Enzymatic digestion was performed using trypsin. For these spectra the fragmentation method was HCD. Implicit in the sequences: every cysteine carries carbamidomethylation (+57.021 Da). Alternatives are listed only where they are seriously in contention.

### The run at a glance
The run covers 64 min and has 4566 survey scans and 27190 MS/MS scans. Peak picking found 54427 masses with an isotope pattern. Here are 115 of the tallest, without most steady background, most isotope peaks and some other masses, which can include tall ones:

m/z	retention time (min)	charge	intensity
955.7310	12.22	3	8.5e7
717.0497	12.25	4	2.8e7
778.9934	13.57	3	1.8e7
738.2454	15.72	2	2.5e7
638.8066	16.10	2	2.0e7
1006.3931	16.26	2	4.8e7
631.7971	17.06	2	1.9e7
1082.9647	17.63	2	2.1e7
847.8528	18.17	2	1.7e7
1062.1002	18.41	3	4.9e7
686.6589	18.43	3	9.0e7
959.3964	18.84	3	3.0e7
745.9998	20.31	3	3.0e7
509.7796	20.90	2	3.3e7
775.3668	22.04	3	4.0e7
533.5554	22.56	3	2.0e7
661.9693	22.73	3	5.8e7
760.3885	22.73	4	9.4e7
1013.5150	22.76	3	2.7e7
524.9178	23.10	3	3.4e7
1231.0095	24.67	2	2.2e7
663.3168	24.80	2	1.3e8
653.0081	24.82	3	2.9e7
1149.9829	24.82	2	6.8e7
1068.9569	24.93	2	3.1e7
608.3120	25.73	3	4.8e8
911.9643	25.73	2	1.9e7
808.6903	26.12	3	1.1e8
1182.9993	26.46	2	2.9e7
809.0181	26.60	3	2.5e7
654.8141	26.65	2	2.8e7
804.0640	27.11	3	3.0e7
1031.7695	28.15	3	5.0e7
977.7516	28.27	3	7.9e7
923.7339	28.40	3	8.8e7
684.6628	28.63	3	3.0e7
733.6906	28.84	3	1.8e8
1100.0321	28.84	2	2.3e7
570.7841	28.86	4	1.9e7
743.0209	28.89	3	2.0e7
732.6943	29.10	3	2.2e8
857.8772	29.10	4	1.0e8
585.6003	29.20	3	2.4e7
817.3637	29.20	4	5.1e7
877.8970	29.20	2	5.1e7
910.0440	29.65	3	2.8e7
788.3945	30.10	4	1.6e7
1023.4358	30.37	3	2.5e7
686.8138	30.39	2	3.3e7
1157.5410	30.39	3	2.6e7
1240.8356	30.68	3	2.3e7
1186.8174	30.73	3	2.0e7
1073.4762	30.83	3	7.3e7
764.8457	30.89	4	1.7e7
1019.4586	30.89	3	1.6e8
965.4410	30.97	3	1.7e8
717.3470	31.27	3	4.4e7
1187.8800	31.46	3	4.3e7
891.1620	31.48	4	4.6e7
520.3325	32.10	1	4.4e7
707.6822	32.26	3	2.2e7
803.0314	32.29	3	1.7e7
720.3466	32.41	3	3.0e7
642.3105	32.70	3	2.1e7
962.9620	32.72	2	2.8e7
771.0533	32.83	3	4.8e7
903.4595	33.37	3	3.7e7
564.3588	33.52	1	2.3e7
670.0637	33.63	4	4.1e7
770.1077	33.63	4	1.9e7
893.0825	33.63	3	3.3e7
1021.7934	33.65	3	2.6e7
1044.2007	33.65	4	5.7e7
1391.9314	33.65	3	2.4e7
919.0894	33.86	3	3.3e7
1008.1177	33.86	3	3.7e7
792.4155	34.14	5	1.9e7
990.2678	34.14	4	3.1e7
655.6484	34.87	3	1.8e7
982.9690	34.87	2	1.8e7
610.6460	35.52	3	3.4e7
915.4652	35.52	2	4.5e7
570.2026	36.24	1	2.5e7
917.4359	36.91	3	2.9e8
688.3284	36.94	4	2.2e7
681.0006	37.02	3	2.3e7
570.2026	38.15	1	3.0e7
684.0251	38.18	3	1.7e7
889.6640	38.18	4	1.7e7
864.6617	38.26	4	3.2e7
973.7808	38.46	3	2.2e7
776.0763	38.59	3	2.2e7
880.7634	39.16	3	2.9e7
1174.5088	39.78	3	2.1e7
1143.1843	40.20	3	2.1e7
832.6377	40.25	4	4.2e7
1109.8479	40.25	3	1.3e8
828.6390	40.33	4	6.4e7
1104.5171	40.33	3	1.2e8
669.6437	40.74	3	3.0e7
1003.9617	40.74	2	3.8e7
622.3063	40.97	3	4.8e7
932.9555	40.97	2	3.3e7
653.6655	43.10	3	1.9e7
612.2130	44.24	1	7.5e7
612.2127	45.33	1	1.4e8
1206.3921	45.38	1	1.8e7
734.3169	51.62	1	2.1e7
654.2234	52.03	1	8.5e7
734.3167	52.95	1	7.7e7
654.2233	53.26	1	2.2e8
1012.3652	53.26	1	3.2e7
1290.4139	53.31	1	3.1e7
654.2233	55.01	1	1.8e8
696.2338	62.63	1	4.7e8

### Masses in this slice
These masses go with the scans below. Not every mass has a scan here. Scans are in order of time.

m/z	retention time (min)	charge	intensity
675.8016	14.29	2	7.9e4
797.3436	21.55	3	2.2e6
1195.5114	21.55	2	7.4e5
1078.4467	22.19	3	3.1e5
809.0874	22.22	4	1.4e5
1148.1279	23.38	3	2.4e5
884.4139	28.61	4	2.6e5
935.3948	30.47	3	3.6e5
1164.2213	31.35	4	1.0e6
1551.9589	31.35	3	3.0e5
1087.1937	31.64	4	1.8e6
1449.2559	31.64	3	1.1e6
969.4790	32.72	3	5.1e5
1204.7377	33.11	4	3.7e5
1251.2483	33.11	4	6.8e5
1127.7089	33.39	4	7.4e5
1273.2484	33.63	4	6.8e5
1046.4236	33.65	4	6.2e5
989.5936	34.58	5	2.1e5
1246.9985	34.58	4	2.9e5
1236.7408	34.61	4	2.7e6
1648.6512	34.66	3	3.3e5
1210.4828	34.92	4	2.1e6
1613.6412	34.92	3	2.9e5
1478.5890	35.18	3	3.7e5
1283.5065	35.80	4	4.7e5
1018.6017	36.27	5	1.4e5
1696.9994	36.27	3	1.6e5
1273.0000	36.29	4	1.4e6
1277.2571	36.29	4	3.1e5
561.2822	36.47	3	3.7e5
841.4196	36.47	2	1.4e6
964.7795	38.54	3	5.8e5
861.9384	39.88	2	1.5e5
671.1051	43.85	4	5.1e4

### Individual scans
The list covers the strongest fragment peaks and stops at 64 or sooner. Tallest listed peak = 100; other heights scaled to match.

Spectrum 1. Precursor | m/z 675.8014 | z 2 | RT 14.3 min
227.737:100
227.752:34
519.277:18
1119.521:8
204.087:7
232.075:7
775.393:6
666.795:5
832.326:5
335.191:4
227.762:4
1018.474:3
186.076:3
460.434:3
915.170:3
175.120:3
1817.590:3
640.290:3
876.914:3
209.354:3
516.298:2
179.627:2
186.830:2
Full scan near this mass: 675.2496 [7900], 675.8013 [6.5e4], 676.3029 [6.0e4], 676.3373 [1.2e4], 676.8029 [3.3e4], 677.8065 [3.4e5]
Annotation:
  335.191 y3 +TSK
  519.277 y5 +PS
  775.393 y8 +GAQ
  1018.474 y10 +DQ
  1119.521 y11 +T
  640.290 y12++ +C
  232.075 b2 +AC
  832.326 b8
  666.795 precursor-H2O++
Candidate peptides:
1. ACTDQGAQPSTSK (very high)

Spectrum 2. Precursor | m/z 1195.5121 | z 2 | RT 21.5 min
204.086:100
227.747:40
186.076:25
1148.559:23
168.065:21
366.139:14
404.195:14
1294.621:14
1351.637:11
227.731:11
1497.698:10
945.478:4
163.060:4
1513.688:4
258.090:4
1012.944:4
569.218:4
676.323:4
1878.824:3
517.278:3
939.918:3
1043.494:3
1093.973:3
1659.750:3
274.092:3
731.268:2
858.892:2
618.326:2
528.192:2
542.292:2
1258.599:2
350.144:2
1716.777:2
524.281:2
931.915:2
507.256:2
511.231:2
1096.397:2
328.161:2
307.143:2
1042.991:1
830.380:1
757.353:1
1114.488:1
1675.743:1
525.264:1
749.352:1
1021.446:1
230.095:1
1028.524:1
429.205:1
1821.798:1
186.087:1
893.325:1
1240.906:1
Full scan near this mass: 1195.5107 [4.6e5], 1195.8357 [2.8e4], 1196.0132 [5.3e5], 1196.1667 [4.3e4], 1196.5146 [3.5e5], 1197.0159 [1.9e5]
Annotation:
  307.143 y2 +CK
  404.195 y3 +P
  517.278 y4 +L
  618.326 y5 +T
  328.161 b4
  429.205 b5 +T
  542.292 b6 +L
  524.281 b6-H2O
  525.264 b6-NH3
  168.065 HexNAc-2H2O
  186.076 HexNAc-H2O
  204.086 HexNAc
  366.139 HexHexNAc
  528.192 Hex2HexNAc
  676.323 Y2++
  749.352 Y2+Fuc++
  757.353 Y3++
  945.478 Y0
  1148.559 Y1
  1294.621 Y1+Fuc
  1351.637 Y2
  1497.698 Y2+Fuc
  1513.688 Y3
  1675.743 Y4
  230.095 PC-CO internal
  258.090 PC internal
Candidate peptides:
1. GGN(+1444.53)VTLPCK (high)

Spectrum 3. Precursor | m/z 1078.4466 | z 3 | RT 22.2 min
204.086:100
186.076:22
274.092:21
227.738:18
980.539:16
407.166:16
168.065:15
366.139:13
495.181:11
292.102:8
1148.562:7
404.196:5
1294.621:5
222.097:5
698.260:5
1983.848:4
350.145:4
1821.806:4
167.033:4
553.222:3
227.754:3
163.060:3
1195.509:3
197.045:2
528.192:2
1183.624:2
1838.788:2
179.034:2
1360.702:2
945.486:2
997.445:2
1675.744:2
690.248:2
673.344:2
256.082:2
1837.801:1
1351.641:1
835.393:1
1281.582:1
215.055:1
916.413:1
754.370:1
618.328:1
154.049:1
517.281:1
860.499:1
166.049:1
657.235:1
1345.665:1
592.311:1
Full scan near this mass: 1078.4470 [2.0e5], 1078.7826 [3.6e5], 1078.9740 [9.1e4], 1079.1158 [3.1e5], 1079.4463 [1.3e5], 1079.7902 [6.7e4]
Annotation:
  404.196 y3 +PCK
  517.281 y4 +L
  618.328 y5 +T
  168.065 HexNAc-2H2O
  186.076 HexNAc-H2O
  204.086 HexNAc
  274.092 NeuAc-H2O
  292.102 NeuAc
  366.139 HexHexNAc
  528.192 Hex2HexNAc
  657.235 HexHexNAcNeuAc
  945.486 Y0
  1148.562 Y1
  1294.621 Y1+Fuc
  1351.641 Y2
  1675.744 Y4
  1837.801 Y5
Candidate peptides:
1. GGNVTLPCK plus an N-glycan near 2288 Da; its composition is open (high)

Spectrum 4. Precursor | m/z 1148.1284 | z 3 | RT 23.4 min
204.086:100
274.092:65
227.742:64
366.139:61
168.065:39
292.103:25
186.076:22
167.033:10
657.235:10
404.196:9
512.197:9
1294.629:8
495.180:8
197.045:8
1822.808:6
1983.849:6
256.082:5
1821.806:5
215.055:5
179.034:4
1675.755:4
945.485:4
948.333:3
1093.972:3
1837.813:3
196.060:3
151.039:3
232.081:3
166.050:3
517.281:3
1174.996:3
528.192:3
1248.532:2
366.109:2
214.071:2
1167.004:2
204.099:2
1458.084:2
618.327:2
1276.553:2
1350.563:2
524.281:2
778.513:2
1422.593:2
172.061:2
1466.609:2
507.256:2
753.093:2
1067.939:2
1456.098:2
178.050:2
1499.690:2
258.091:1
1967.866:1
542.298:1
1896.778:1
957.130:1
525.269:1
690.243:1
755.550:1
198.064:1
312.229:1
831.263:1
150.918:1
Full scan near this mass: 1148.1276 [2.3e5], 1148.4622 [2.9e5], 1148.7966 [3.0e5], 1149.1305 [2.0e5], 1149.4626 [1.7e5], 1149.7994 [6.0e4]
Annotation:
  404.196 y3 +PCK
  517.281 y4 +L
  618.327 y5 +T
  542.298 b6
  524.281 b6-H2O
  525.269 b6-NH3
  168.065 HexNAc-2H2O
  186.076 HexNAc-H2O
  204.086 HexNAc
  274.092 NeuAc-H2O
  292.103 NeuAc
  366.139 HexHexNAc
  512.197 HexHexNAcFuc
  528.192 Hex2HexNAc
  657.235 HexHexNAcNeuAc
  945.485 Y0
  1294.629 Y1+Fuc
  1675.755 Y4
  1837.813 Y5
  258.091 PC internal
Candidate peptides:
1. GGNVTLPCK carrying about 2497 Da of N-glycan of unsettled composition (high)

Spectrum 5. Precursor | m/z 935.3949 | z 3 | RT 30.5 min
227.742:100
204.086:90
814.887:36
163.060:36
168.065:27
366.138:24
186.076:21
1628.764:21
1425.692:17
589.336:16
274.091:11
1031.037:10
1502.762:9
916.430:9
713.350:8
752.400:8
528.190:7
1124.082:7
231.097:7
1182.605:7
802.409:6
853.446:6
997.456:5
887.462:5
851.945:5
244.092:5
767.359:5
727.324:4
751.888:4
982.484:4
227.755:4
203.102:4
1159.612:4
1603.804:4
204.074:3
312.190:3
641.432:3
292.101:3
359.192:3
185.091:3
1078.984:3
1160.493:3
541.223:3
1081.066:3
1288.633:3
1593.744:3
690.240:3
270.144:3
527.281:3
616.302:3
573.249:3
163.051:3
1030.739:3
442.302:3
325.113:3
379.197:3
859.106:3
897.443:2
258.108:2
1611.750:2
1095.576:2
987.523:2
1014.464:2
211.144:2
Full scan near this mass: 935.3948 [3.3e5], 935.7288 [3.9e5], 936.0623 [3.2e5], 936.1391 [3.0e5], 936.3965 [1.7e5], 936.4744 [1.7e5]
Annotation:
  379.197 y3 +TMK
  589.336 y5 +PL
  752.400 y6 +Y
  853.446 y7 +T
  982.484 y8 +E
  1095.576 y9 +L
  1182.605 y10 +S
  244.092 b2 +NE
  573.249 b5 +SLE
  168.065 HexNAc-2H2O
  186.076 HexNAc-H2O
  204.086 HexNAc
  366.138 HexHexNAc
  528.190 Hex2HexNAc
  713.350 Y0++
  814.887 Y1++
  916.430 Y2++
  997.456 Y3++
  1425.692 Y0
  1628.764 Y1
  203.102 ET-CO internal
  211.144 PL internal
  231.097 ET internal
  312.190 PLT internal
Candidate peptides:
1. NESLETYPLTMK plus an N-glycan near 1378 Da; its composition is open (high)

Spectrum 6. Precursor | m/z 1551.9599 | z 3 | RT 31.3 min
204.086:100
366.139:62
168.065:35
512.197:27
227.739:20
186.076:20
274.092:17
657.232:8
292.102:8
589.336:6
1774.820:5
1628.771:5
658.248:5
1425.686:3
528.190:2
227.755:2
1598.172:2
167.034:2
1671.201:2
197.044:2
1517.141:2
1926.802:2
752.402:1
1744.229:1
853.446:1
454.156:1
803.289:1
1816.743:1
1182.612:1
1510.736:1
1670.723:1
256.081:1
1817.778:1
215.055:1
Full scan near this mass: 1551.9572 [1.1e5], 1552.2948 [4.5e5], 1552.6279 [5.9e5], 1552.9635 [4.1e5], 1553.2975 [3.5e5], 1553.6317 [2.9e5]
Annotation:
  589.336 y5
  752.402 y6 +Y
  853.446 y7 +T
  1182.612 y10 +SLE
  168.065 HexNAc-2H2O
  186.076 HexNAc-H2O
  204.086 HexNAc
  274.092 NeuAc-H2O
  292.102 NeuAc
  366.139 HexHexNAc
  512.197 HexHexNAcFuc
  528.190 Hex2HexNAc
  657.232 HexHexNAcNeuAc
  1425.686 Y0
  1628.771 Y1
  1774.820 Y1+Fuc
Candidate peptides:
1. NESLETYPLTMK, glycosylated (about 3227 Da of glycan, composition uncertain), taking the precursor as the M+1 isotope peak (high)

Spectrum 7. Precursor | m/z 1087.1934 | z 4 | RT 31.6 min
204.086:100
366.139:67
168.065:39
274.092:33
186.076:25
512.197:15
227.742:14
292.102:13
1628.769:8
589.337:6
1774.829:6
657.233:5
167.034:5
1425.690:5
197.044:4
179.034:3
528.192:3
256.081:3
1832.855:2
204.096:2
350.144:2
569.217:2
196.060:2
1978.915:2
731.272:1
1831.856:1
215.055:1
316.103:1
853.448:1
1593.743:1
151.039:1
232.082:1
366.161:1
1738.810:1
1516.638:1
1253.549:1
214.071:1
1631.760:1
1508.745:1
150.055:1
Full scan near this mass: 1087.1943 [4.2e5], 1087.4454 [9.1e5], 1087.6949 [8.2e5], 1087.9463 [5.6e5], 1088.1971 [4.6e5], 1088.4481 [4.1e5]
Annotation: nothing assigned
Candidate peptides: none found

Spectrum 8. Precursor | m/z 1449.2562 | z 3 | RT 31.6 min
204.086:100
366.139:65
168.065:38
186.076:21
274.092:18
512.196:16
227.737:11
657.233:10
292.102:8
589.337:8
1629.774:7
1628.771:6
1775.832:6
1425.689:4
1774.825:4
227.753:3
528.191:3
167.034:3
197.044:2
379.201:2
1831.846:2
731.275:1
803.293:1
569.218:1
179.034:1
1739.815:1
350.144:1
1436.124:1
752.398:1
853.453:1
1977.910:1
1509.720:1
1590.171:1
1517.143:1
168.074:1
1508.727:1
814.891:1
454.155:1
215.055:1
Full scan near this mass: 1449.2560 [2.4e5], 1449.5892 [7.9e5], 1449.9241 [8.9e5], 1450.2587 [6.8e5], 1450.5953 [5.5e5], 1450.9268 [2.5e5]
Annotation:
  379.201 y3 +TMK
  589.337 y5 +PL
  752.398 y6 +Y
  853.453 y7 +T
  168.065 HexNAc-2H2O
  186.076 HexNAc-H2O
  204.086 HexNAc
  274.092 NeuAc-H2O
  292.102 NeuAc
  366.139 HexHexNAc
  512.196 HexHexNAcFuc
  528.191 Hex2HexNAc
  657.233 HexHexNAcNeuAc
  814.891 Y1++
  1425.689 Y0
  1628.771 Y1
  1774.825 Y1+Fuc
  1831.846 Y2
  1977.910 Y2+Fuc
  1629.774 Y1 iso1
  1775.832 Y1+Fuc iso1
Candidate peptides:
1. N(+2919.04)ESLETYPLTMK via the M+1 peak (high)

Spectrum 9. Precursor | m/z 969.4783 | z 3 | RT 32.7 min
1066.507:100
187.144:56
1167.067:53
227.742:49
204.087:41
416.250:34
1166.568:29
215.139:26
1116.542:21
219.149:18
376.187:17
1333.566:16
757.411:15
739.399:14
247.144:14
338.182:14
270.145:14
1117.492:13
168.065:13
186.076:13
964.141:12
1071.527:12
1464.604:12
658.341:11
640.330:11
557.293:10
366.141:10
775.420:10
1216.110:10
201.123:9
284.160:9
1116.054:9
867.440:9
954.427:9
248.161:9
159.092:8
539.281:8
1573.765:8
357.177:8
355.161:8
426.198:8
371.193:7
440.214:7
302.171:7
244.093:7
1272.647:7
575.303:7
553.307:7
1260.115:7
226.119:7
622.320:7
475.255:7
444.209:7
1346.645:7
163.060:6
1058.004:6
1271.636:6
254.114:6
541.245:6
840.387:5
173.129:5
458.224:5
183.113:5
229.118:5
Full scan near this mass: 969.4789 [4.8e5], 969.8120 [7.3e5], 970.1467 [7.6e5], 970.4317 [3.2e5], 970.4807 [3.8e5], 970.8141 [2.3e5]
Annotation:
  575.303 b6
  1116.054 b22++
  1166.568 b23++ +T
  658.341 y5-H2O
  557.293 b6-H2O
  1573.765 b16-H2O
  159.092 immonium W
  1167.067 b23++ iso1
Candidate peptides:
1. VSSVTTGKENTMGISVGQELPDTQNWK (low)
Another precursor seems to contribute: FVEVMSEYNATQSDYR (2+), giving b2 247.144, y2 338.182, b3 376.187, b4 475.255, y7 840.387, y8 954.427, y9 1117.492, y11 1333.566, y12 1464.604

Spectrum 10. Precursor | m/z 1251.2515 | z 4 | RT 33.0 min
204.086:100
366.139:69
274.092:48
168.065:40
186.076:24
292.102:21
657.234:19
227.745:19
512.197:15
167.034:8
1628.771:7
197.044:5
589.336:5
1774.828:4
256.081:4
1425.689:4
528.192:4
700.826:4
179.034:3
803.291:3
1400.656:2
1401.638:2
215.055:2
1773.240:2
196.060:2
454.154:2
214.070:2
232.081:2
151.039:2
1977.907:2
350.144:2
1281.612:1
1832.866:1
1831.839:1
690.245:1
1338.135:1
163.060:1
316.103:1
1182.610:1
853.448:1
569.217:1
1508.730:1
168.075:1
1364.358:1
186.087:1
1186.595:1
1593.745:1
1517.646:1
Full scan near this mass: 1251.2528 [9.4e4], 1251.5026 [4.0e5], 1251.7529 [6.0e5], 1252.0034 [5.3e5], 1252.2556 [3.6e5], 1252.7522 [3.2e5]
Annotation:
  589.336 y5
  853.448 y7 +TY
  1182.610 y10 +SLE
  168.065 HexNAc-2H2O
  186.076 HexNAc-H2O
  204.086 HexNAc
  274.092 NeuAc-H2O
  292.102 NeuAc
  366.139 HexHexNAc
  512.197 HexHexNAcFuc
  528.192 Hex2HexNAc
  657.234 HexHexNAcNeuAc
  1425.689 Y0
  1628.771 Y1
  1774.828 Y1+Fuc
  1831.839 Y2
  1977.907 Y2+Fuc
Candidate peptides:
1. N(+3575.27)ESLETYPLTMK via the M+1 peak (high)

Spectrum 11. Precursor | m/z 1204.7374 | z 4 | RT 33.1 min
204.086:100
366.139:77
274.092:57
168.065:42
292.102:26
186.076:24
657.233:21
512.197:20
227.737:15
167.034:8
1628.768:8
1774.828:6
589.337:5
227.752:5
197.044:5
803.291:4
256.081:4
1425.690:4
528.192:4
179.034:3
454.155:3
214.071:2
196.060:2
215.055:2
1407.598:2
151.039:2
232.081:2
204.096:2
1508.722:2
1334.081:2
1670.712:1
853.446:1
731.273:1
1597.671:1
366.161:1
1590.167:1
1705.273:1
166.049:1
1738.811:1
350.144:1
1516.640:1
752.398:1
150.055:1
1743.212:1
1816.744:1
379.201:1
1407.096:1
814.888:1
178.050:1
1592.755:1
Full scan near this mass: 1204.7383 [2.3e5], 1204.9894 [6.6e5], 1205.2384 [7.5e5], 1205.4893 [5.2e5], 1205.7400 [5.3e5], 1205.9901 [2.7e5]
Annotation:
  379.201 y3 +TMK
  589.337 y5 +PL
  752.398 y6 +Y
  853.446 y7 +T
  168.065 HexNAc-2H2O
  186.076 HexNAc-H2O
  204.086 HexNAc
  274.092 NeuAc-H2O
  292.102 NeuAc
  366.139 HexHexNAc
  512.197 HexHexNAcFuc
  528.192 Hex2HexNAc
  657.233 HexHexNAcNeuAc
  814.888 Y1++
  1425.690 Y0
  1628.768 Y1
  1774.828 Y1+Fuc
Candidate peptides:
1. NESLETYPLTMK with an N-glycan of about 3389 Da, composition not settled, taking the precursor as the M+1 isotope peak (high)

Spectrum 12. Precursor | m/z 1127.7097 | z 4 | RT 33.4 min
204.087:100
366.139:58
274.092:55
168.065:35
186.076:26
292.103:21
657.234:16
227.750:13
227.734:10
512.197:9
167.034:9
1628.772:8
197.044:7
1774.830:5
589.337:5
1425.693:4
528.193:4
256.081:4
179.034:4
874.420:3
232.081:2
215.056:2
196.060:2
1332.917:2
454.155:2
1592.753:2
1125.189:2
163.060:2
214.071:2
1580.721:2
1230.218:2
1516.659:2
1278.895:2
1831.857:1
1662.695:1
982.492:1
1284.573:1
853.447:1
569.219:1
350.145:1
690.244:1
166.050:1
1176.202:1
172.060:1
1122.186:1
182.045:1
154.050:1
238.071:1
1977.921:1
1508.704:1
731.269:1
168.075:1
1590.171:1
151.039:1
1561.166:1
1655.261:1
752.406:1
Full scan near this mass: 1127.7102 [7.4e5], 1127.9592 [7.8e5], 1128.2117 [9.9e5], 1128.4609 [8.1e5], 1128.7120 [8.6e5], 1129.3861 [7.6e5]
Annotation:
  589.337 y5
  752.406 y6 +Y
  853.447 y7 +T
  982.492 y8 +E
  168.065 HexNAc-2H2O
  186.076 HexNAc-H2O
  204.087 HexNAc
  274.092 NeuAc-H2O
  292.103 NeuAc
  366.139 HexHexNAc
  512.197 HexHexNAcFuc
  528.193 Hex2HexNAc
  657.234 HexHexNAcNeuAc
  1425.693 Y0
  1628.772 Y1
  1774.830 Y1+Fuc
  1831.857 Y2
  1977.921 Y2+Fuc
Candidate peptides:
1. N(+3081.09)ESLETYPLTMK via the M+1 peak (high)

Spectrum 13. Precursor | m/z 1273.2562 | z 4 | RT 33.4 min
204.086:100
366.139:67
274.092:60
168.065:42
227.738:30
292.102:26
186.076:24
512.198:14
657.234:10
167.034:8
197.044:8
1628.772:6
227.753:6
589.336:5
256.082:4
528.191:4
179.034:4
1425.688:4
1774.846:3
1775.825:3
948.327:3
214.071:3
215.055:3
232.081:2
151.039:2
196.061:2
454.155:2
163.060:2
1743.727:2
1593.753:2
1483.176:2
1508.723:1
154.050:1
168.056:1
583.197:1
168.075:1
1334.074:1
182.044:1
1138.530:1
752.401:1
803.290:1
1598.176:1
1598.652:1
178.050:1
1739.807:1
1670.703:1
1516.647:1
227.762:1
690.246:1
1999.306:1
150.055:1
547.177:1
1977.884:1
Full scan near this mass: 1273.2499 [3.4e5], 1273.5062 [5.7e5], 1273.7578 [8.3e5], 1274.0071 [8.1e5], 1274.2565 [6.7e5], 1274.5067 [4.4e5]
Annotation: nothing assigned
Candidate peptides: no reliable match

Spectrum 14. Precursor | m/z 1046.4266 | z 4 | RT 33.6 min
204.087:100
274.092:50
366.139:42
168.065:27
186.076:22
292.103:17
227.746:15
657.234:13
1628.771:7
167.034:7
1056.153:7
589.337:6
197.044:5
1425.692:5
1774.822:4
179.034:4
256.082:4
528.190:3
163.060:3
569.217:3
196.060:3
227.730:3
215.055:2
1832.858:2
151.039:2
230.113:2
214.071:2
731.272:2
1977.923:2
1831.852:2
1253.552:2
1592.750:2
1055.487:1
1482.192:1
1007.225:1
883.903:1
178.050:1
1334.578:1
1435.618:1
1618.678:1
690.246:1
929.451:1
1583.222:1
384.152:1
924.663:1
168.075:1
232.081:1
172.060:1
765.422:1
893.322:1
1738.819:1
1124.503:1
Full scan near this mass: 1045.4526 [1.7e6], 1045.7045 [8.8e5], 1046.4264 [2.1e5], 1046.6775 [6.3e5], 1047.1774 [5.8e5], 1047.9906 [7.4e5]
Annotation: nothing assigned
Candidate peptides: no confident match

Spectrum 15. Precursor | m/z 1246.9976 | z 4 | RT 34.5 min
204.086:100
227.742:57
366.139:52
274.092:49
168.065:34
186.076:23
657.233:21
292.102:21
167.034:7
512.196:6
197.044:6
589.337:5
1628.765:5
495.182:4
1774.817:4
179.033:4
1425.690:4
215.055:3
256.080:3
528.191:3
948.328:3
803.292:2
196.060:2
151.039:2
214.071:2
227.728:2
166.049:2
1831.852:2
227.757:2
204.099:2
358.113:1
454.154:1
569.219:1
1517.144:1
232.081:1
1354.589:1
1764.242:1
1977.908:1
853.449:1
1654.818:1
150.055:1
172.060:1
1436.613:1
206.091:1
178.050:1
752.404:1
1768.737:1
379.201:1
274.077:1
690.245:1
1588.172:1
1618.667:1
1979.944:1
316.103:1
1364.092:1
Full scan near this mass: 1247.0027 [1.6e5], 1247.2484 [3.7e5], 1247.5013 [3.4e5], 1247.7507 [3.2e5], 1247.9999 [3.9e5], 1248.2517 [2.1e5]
Annotation:
  379.201 y3 +TMK
  589.337 y5 +PL
  752.404 y6 +Y
  853.449 y7 +T
  168.065 HexNAc-2H2O
  186.076 HexNAc-H2O
  204.086 HexNAc
  274.092 NeuAc-H2O
  292.102 NeuAc
  366.139 HexHexNAc
  512.196 HexHexNAcFuc
  528.191 Hex2HexNAc
  657.233 HexHexNAcNeuAc
  1425.690 Y0
  1628.765 Y1
  1774.817 Y1+Fuc
  1831.852 Y2
  1977.908 Y2+Fuc
Candidate peptides:
1. NESLETYPLTMK carrying about 3559 Da of N-glycan of unsettled composition (high)

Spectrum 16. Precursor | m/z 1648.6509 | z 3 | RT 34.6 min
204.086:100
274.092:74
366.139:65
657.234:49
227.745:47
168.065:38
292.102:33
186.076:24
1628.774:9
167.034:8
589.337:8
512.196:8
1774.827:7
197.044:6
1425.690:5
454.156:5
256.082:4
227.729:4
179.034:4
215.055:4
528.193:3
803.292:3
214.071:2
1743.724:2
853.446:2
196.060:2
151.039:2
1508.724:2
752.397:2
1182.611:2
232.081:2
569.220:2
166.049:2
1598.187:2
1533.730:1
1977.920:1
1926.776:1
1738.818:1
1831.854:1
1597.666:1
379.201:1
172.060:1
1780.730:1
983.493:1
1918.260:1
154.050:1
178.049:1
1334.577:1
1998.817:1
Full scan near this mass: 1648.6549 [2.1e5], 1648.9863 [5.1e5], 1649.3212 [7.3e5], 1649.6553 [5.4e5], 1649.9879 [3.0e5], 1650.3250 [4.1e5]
Annotation:
  379.201 y3 +TMK
  589.337 y5 +PL
  752.397 y6 +Y
  853.446 y7 +T
  1182.611 y10 +SLE
  168.065 HexNAc-2H2O
  186.076 HexNAc-H2O
  204.086 HexNAc
  274.092 NeuAc-H2O
  292.102 NeuAc
  366.139 HexHexNAc
  512.196 HexHexNAcFuc
  528.193 Hex2HexNAc
  657.234 HexHexNAcNeuAc
  1425.690 Y0
  1628.774 Y1
  1774.827 Y1+Fuc
  1831.854 Y2
  1977.920 Y2+Fuc
Candidate peptides:
1. NESLETYPLTMK plus an N-glycan near 3518 Da; its composition is open (high)

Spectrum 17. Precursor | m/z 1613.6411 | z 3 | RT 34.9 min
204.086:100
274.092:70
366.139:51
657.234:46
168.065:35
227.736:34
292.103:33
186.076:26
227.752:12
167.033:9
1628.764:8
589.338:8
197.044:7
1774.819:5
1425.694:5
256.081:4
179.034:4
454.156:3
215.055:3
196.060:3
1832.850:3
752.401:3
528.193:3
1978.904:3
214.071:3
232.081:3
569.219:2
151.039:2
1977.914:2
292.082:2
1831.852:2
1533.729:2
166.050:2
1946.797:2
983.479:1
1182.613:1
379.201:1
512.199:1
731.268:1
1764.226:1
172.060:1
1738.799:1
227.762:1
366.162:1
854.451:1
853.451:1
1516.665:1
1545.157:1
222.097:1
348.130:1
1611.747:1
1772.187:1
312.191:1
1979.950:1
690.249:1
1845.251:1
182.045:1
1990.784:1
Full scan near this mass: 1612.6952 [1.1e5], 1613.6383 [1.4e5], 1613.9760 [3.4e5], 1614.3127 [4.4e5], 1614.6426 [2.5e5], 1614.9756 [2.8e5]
Annotation:
  379.201 y3 +TMK
  589.338 y5 +PL
  752.401 y6 +Y
  853.451 y7 +T
  1182.613 y10 +SLE
  168.065 HexNAc-2H2O
  186.076 HexNAc-H2O
  204.086 HexNAc
  274.092 NeuAc-H2O
  292.103 NeuAc
  366.139 HexHexNAc
  512.199 HexHexNAcFuc
  528.193 Hex2HexNAc
  657.234 HexHexNAcNeuAc
  1425.694 Y0
  1628.764 Y1
  1774.819 Y1+Fuc
  1831.852 Y2
  1977.914 Y2+Fuc
  312.191 PLT internal
  854.451 y7 iso1
  1832.850 Y2 iso1
  1978.904 Y2+Fuc iso1
Candidate peptides:
1. N(+3413.22)ESLETYPLTMK (high)

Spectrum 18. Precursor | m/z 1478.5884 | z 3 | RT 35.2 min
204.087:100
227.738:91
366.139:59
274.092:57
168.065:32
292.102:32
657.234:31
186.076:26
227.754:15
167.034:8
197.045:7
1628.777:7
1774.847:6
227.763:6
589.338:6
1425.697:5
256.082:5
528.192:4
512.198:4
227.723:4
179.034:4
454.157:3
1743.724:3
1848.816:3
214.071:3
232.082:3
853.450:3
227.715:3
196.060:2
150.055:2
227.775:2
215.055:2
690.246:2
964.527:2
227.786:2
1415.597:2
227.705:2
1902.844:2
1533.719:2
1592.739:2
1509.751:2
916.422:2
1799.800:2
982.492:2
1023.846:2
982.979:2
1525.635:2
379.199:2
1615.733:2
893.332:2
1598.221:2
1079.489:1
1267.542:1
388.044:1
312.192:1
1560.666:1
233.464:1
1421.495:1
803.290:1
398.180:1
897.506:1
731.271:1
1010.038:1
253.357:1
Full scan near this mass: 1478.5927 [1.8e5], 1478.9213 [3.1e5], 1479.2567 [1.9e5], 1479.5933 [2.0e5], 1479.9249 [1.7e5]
Annotation:
  379.199 y3 +TMK
  589.338 y5 +PL
  853.450 y7 +TY
  982.492 y8 +E
  916.422 b8-H2O
  168.065 HexNAc-2H2O
  186.076 HexNAc-H2O
  204.087 HexNAc
  274.092 NeuAc-H2O
  292.102 NeuAc
  366.139 HexHexNAc
  512.198 HexHexNAcFuc
  528.192 Hex2HexNAc
  657.234 HexHexNAcNeuAc
  1425.697 Y0
  1628.777 Y1
  1774.847 Y1+Fuc
  312.192 PLT internal
Candidate peptides:
1. N(+3007.06)ESLETYPLTMK via the M+1 peak (high)

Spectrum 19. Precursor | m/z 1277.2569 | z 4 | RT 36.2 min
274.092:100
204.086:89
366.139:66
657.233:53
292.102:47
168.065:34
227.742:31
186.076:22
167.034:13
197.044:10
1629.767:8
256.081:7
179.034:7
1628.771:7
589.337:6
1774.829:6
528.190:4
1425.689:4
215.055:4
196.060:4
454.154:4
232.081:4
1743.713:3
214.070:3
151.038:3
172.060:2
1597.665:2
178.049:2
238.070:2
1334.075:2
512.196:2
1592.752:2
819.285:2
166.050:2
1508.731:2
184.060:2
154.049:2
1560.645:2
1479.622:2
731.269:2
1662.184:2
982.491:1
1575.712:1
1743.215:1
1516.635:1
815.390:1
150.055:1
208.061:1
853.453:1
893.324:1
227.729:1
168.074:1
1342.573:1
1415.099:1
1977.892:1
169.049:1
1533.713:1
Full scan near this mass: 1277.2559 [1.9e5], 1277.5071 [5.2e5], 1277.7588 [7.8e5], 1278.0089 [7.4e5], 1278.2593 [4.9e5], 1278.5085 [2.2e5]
Annotation:
  589.337 y5
  853.453 y7 +TY
  982.491 y8 +E
  168.065 HexNAc-2H2O
  186.076 HexNAc-H2O
  204.086 HexNAc
  274.092 NeuAc-H2O
  292.102 NeuAc
  366.139 HexHexNAc
  512.196 HexHexNAcFuc
  528.190 Hex2HexNAc
  657.233 HexHexNAcNeuAc
  1425.689 Y0
  1628.771 Y1
  1774.829 Y1+Fuc
  1977.892 Y2+Fuc
  1629.767 Y1 iso1
Candidate peptides:
1. NESLETYPLTMK with an N-glycan of about 3680 Da, composition not settled (high)

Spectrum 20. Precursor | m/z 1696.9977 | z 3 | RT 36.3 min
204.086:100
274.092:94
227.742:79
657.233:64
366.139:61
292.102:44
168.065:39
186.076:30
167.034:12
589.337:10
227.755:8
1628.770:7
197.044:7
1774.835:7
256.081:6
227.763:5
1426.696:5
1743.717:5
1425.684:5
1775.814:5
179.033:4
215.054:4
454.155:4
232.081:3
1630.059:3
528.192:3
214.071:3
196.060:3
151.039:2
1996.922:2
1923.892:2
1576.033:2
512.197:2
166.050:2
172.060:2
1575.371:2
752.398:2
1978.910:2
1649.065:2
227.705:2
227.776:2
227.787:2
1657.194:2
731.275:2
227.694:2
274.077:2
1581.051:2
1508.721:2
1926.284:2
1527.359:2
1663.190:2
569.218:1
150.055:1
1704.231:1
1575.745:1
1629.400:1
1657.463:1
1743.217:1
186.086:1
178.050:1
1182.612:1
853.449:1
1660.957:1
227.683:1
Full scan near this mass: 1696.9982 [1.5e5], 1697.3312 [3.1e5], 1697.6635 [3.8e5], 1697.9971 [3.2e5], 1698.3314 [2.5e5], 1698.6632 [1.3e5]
Annotation:
  589.337 y5
  752.398 y6 +Y
  853.449 y7 +T
  1182.612 y10 +SLE
  168.065 HexNAc-2H2O
  186.076 HexNAc-H2O
  204.086 HexNAc
  274.092 NeuAc-H2O
  292.102 NeuAc
  366.139 HexHexNAc
  512.197 HexHexNAcFuc
  528.192 Hex2HexNAc
  657.233 HexHexNAcNeuAc
  1425.684 Y0
  1628.770 Y1
  1774.835 Y1+Fuc
  1426.696 Y0 iso1
Candidate peptides:
1. N(+3663.29)ESLETYPLTMK (high)

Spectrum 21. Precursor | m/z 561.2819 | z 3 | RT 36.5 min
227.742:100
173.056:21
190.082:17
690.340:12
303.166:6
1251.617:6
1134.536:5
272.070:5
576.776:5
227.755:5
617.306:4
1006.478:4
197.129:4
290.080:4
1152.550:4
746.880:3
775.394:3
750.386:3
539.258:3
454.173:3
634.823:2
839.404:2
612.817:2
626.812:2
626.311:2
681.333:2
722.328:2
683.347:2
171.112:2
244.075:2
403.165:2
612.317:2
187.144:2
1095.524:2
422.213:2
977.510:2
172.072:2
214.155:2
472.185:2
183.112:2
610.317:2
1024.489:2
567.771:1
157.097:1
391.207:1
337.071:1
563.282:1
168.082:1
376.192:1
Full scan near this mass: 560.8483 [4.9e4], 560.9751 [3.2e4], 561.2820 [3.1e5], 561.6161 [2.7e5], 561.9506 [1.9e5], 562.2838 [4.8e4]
Annotation:
  190.082 y2 +GN
  303.166 y3 +I
  290.080 b2 +EC
  403.165 b3 +I
  839.404 b7
  1024.489 b9 +GQ
  1095.524 b10 +A
  1152.550 b11 +G
  576.776 b11++
  1251.617 b12 +V
  626.311 b12++
  690.340 b13++ +Q
  746.880 b14++ +I
  775.394 b15++ +G
  172.072 y2-H2O
  173.056 y2-NH3
  272.070 b2-H2O
  472.185 b4-H2O
  722.328 b6-H2O
  1006.478 b9-H2O
  539.258 b10-H2O++
  1134.536 b11-H2O
  567.771 b11-H2O++
  617.306 b12-H2O++
  681.333 b13-H2O++
  157.097 VG internal
  171.112 IG internal
  422.213 HVGQ internal
  626.812 b12++ iso1
Candidate peptides:
1. ECISIHVGQAGVQIGN (very high)

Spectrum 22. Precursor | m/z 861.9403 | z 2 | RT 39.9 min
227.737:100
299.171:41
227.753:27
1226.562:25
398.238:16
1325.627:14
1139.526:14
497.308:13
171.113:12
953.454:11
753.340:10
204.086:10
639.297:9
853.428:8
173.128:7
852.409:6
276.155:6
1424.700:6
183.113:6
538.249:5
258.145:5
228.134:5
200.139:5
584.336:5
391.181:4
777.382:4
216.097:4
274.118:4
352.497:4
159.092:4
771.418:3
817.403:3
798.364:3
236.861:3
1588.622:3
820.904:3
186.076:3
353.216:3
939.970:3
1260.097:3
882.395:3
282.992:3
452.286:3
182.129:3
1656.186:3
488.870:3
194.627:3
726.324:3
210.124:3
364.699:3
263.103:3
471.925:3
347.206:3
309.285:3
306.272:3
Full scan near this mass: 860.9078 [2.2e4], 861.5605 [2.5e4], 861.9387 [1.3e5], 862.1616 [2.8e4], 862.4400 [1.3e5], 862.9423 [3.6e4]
Annotation:
  276.155 y2 +EK
  391.181 y3 +D
  538.249 y4 +F
  639.297 y5 +T
  753.340 y6 +N
  852.409 y7 +V
  953.454 y8 +T
  1139.526 y9 +W
  1226.562 y10 +S
  1325.627 y11 +V
  1424.700 y12 +V
  171.113 b2 +GI
  299.171 b3 +Q
  398.238 b4 +V
  497.308 b5 +V
  584.336 b6 +S
  258.145 y2-H2O
  853.428 precursor-NH3++
  200.139 QV-CO internal
  216.097 NT internal
  228.134 QV internal
  263.103 FD internal
  274.118 SW internal
  159.092 immonium W
Candidate peptides:
1. GIQVVSWTVNTFDEK (very high)

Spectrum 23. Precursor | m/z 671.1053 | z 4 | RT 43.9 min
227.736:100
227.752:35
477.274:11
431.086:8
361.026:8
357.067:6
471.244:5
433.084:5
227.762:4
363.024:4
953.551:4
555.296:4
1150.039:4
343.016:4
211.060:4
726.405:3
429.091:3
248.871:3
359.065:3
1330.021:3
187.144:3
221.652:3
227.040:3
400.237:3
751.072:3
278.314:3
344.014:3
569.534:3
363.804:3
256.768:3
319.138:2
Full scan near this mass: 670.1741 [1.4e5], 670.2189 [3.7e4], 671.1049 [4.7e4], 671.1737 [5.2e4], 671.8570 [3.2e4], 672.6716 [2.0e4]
Annotation:
  400.237 y9++
  953.551 y11 +PG
  477.274 y11++
  471.244 b4
  726.405 b7 +LAA
Candidate peptides:
1. LDEILAAAQQTISASESPGPGGLASLGK (low)

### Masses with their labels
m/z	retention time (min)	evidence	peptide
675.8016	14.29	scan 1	ACTDQGAQPSTSK
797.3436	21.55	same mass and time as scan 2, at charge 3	GGN(+1444.53)VTLPCK
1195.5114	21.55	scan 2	GGN(+1444.53)VTLPCK
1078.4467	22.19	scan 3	GGNVTLPCK plus an N-glycan near 2288 Da; its composition is open
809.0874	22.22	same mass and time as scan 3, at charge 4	GGNVTLPCK, glycosylated (about 2288 Da of glycan, composition uncertain)
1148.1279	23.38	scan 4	GGNVTLPCK carrying about 2497 Da of N-glycan of unsettled composition
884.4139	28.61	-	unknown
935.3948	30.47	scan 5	NESLETYPLTMK plus an N-glycan near 1378 Da; its composition is open
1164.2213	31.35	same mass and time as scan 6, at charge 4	NESLETYPLTMK carrying about 3227 Da of N-glycan of unsettled composition, taking the precursor as the M+1 isotope peak
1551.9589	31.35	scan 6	NESLETYPLTMK carrying about 3227 Da of N-glycan of unsettled composition, taking the precursor as the M+1 isotope peak
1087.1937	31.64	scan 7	unknown
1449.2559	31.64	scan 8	N(+2919.04)ESLETYPLTMK via the M+1 peak
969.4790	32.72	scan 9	VSSVTTGKENTMGISVGQELPDTQNWK (uncertain)
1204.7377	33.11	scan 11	NESLETYPLTMK with an N-glycan of about 3389 Da, composition not settled, taking the precursor as the M+1 isotope peak
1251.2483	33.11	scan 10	N(+3575.27)ESLETYPLTMK via the M+1 peak
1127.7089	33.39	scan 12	N(+3081.09)ESLETYPLTMK via the M+1 peak
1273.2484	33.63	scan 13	unknown
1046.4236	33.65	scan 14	unknown
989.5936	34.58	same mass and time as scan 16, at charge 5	NESLETYPLTMK with an N-glycan of about 3518 Da, composition not settled
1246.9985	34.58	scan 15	NESLETYPLTMK with an N-glycan of about 3559 Da, composition not settled
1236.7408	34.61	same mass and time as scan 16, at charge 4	NESLETYPLTMK with an N-glycan of about 3518 Da, composition not settled
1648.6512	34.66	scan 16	NESLETYPLTMK, glycosylated (about 3518 Da of glycan, composition uncertain)
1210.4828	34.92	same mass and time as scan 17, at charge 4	N(+3413.22)ESLETYPLTMK
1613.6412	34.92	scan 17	N(+3413.22)ESLETYPLTMK
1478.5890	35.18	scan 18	N(+3007.06)ESLETYPLTMK via the M+1 peak
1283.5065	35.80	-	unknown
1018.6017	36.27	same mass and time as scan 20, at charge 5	N(+3663.29)ESLETYPLTMK
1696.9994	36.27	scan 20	N(+3663.29)ESLETYPLTMK
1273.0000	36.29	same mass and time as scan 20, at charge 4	N(+3663.29)ESLETYPLTMK
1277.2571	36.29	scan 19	NESLETYPLTMK plus an N-glycan near 3680 Da; its composition is open
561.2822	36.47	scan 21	ECISIHVGQAGVQIGN
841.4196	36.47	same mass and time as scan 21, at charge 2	ECISIHVGQAGVQIGN
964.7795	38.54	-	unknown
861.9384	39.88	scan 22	GIQVVSWTVNTFDEK
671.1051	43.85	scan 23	LDEILAAAQQTISASESPGPGGLASLGK (uncertain)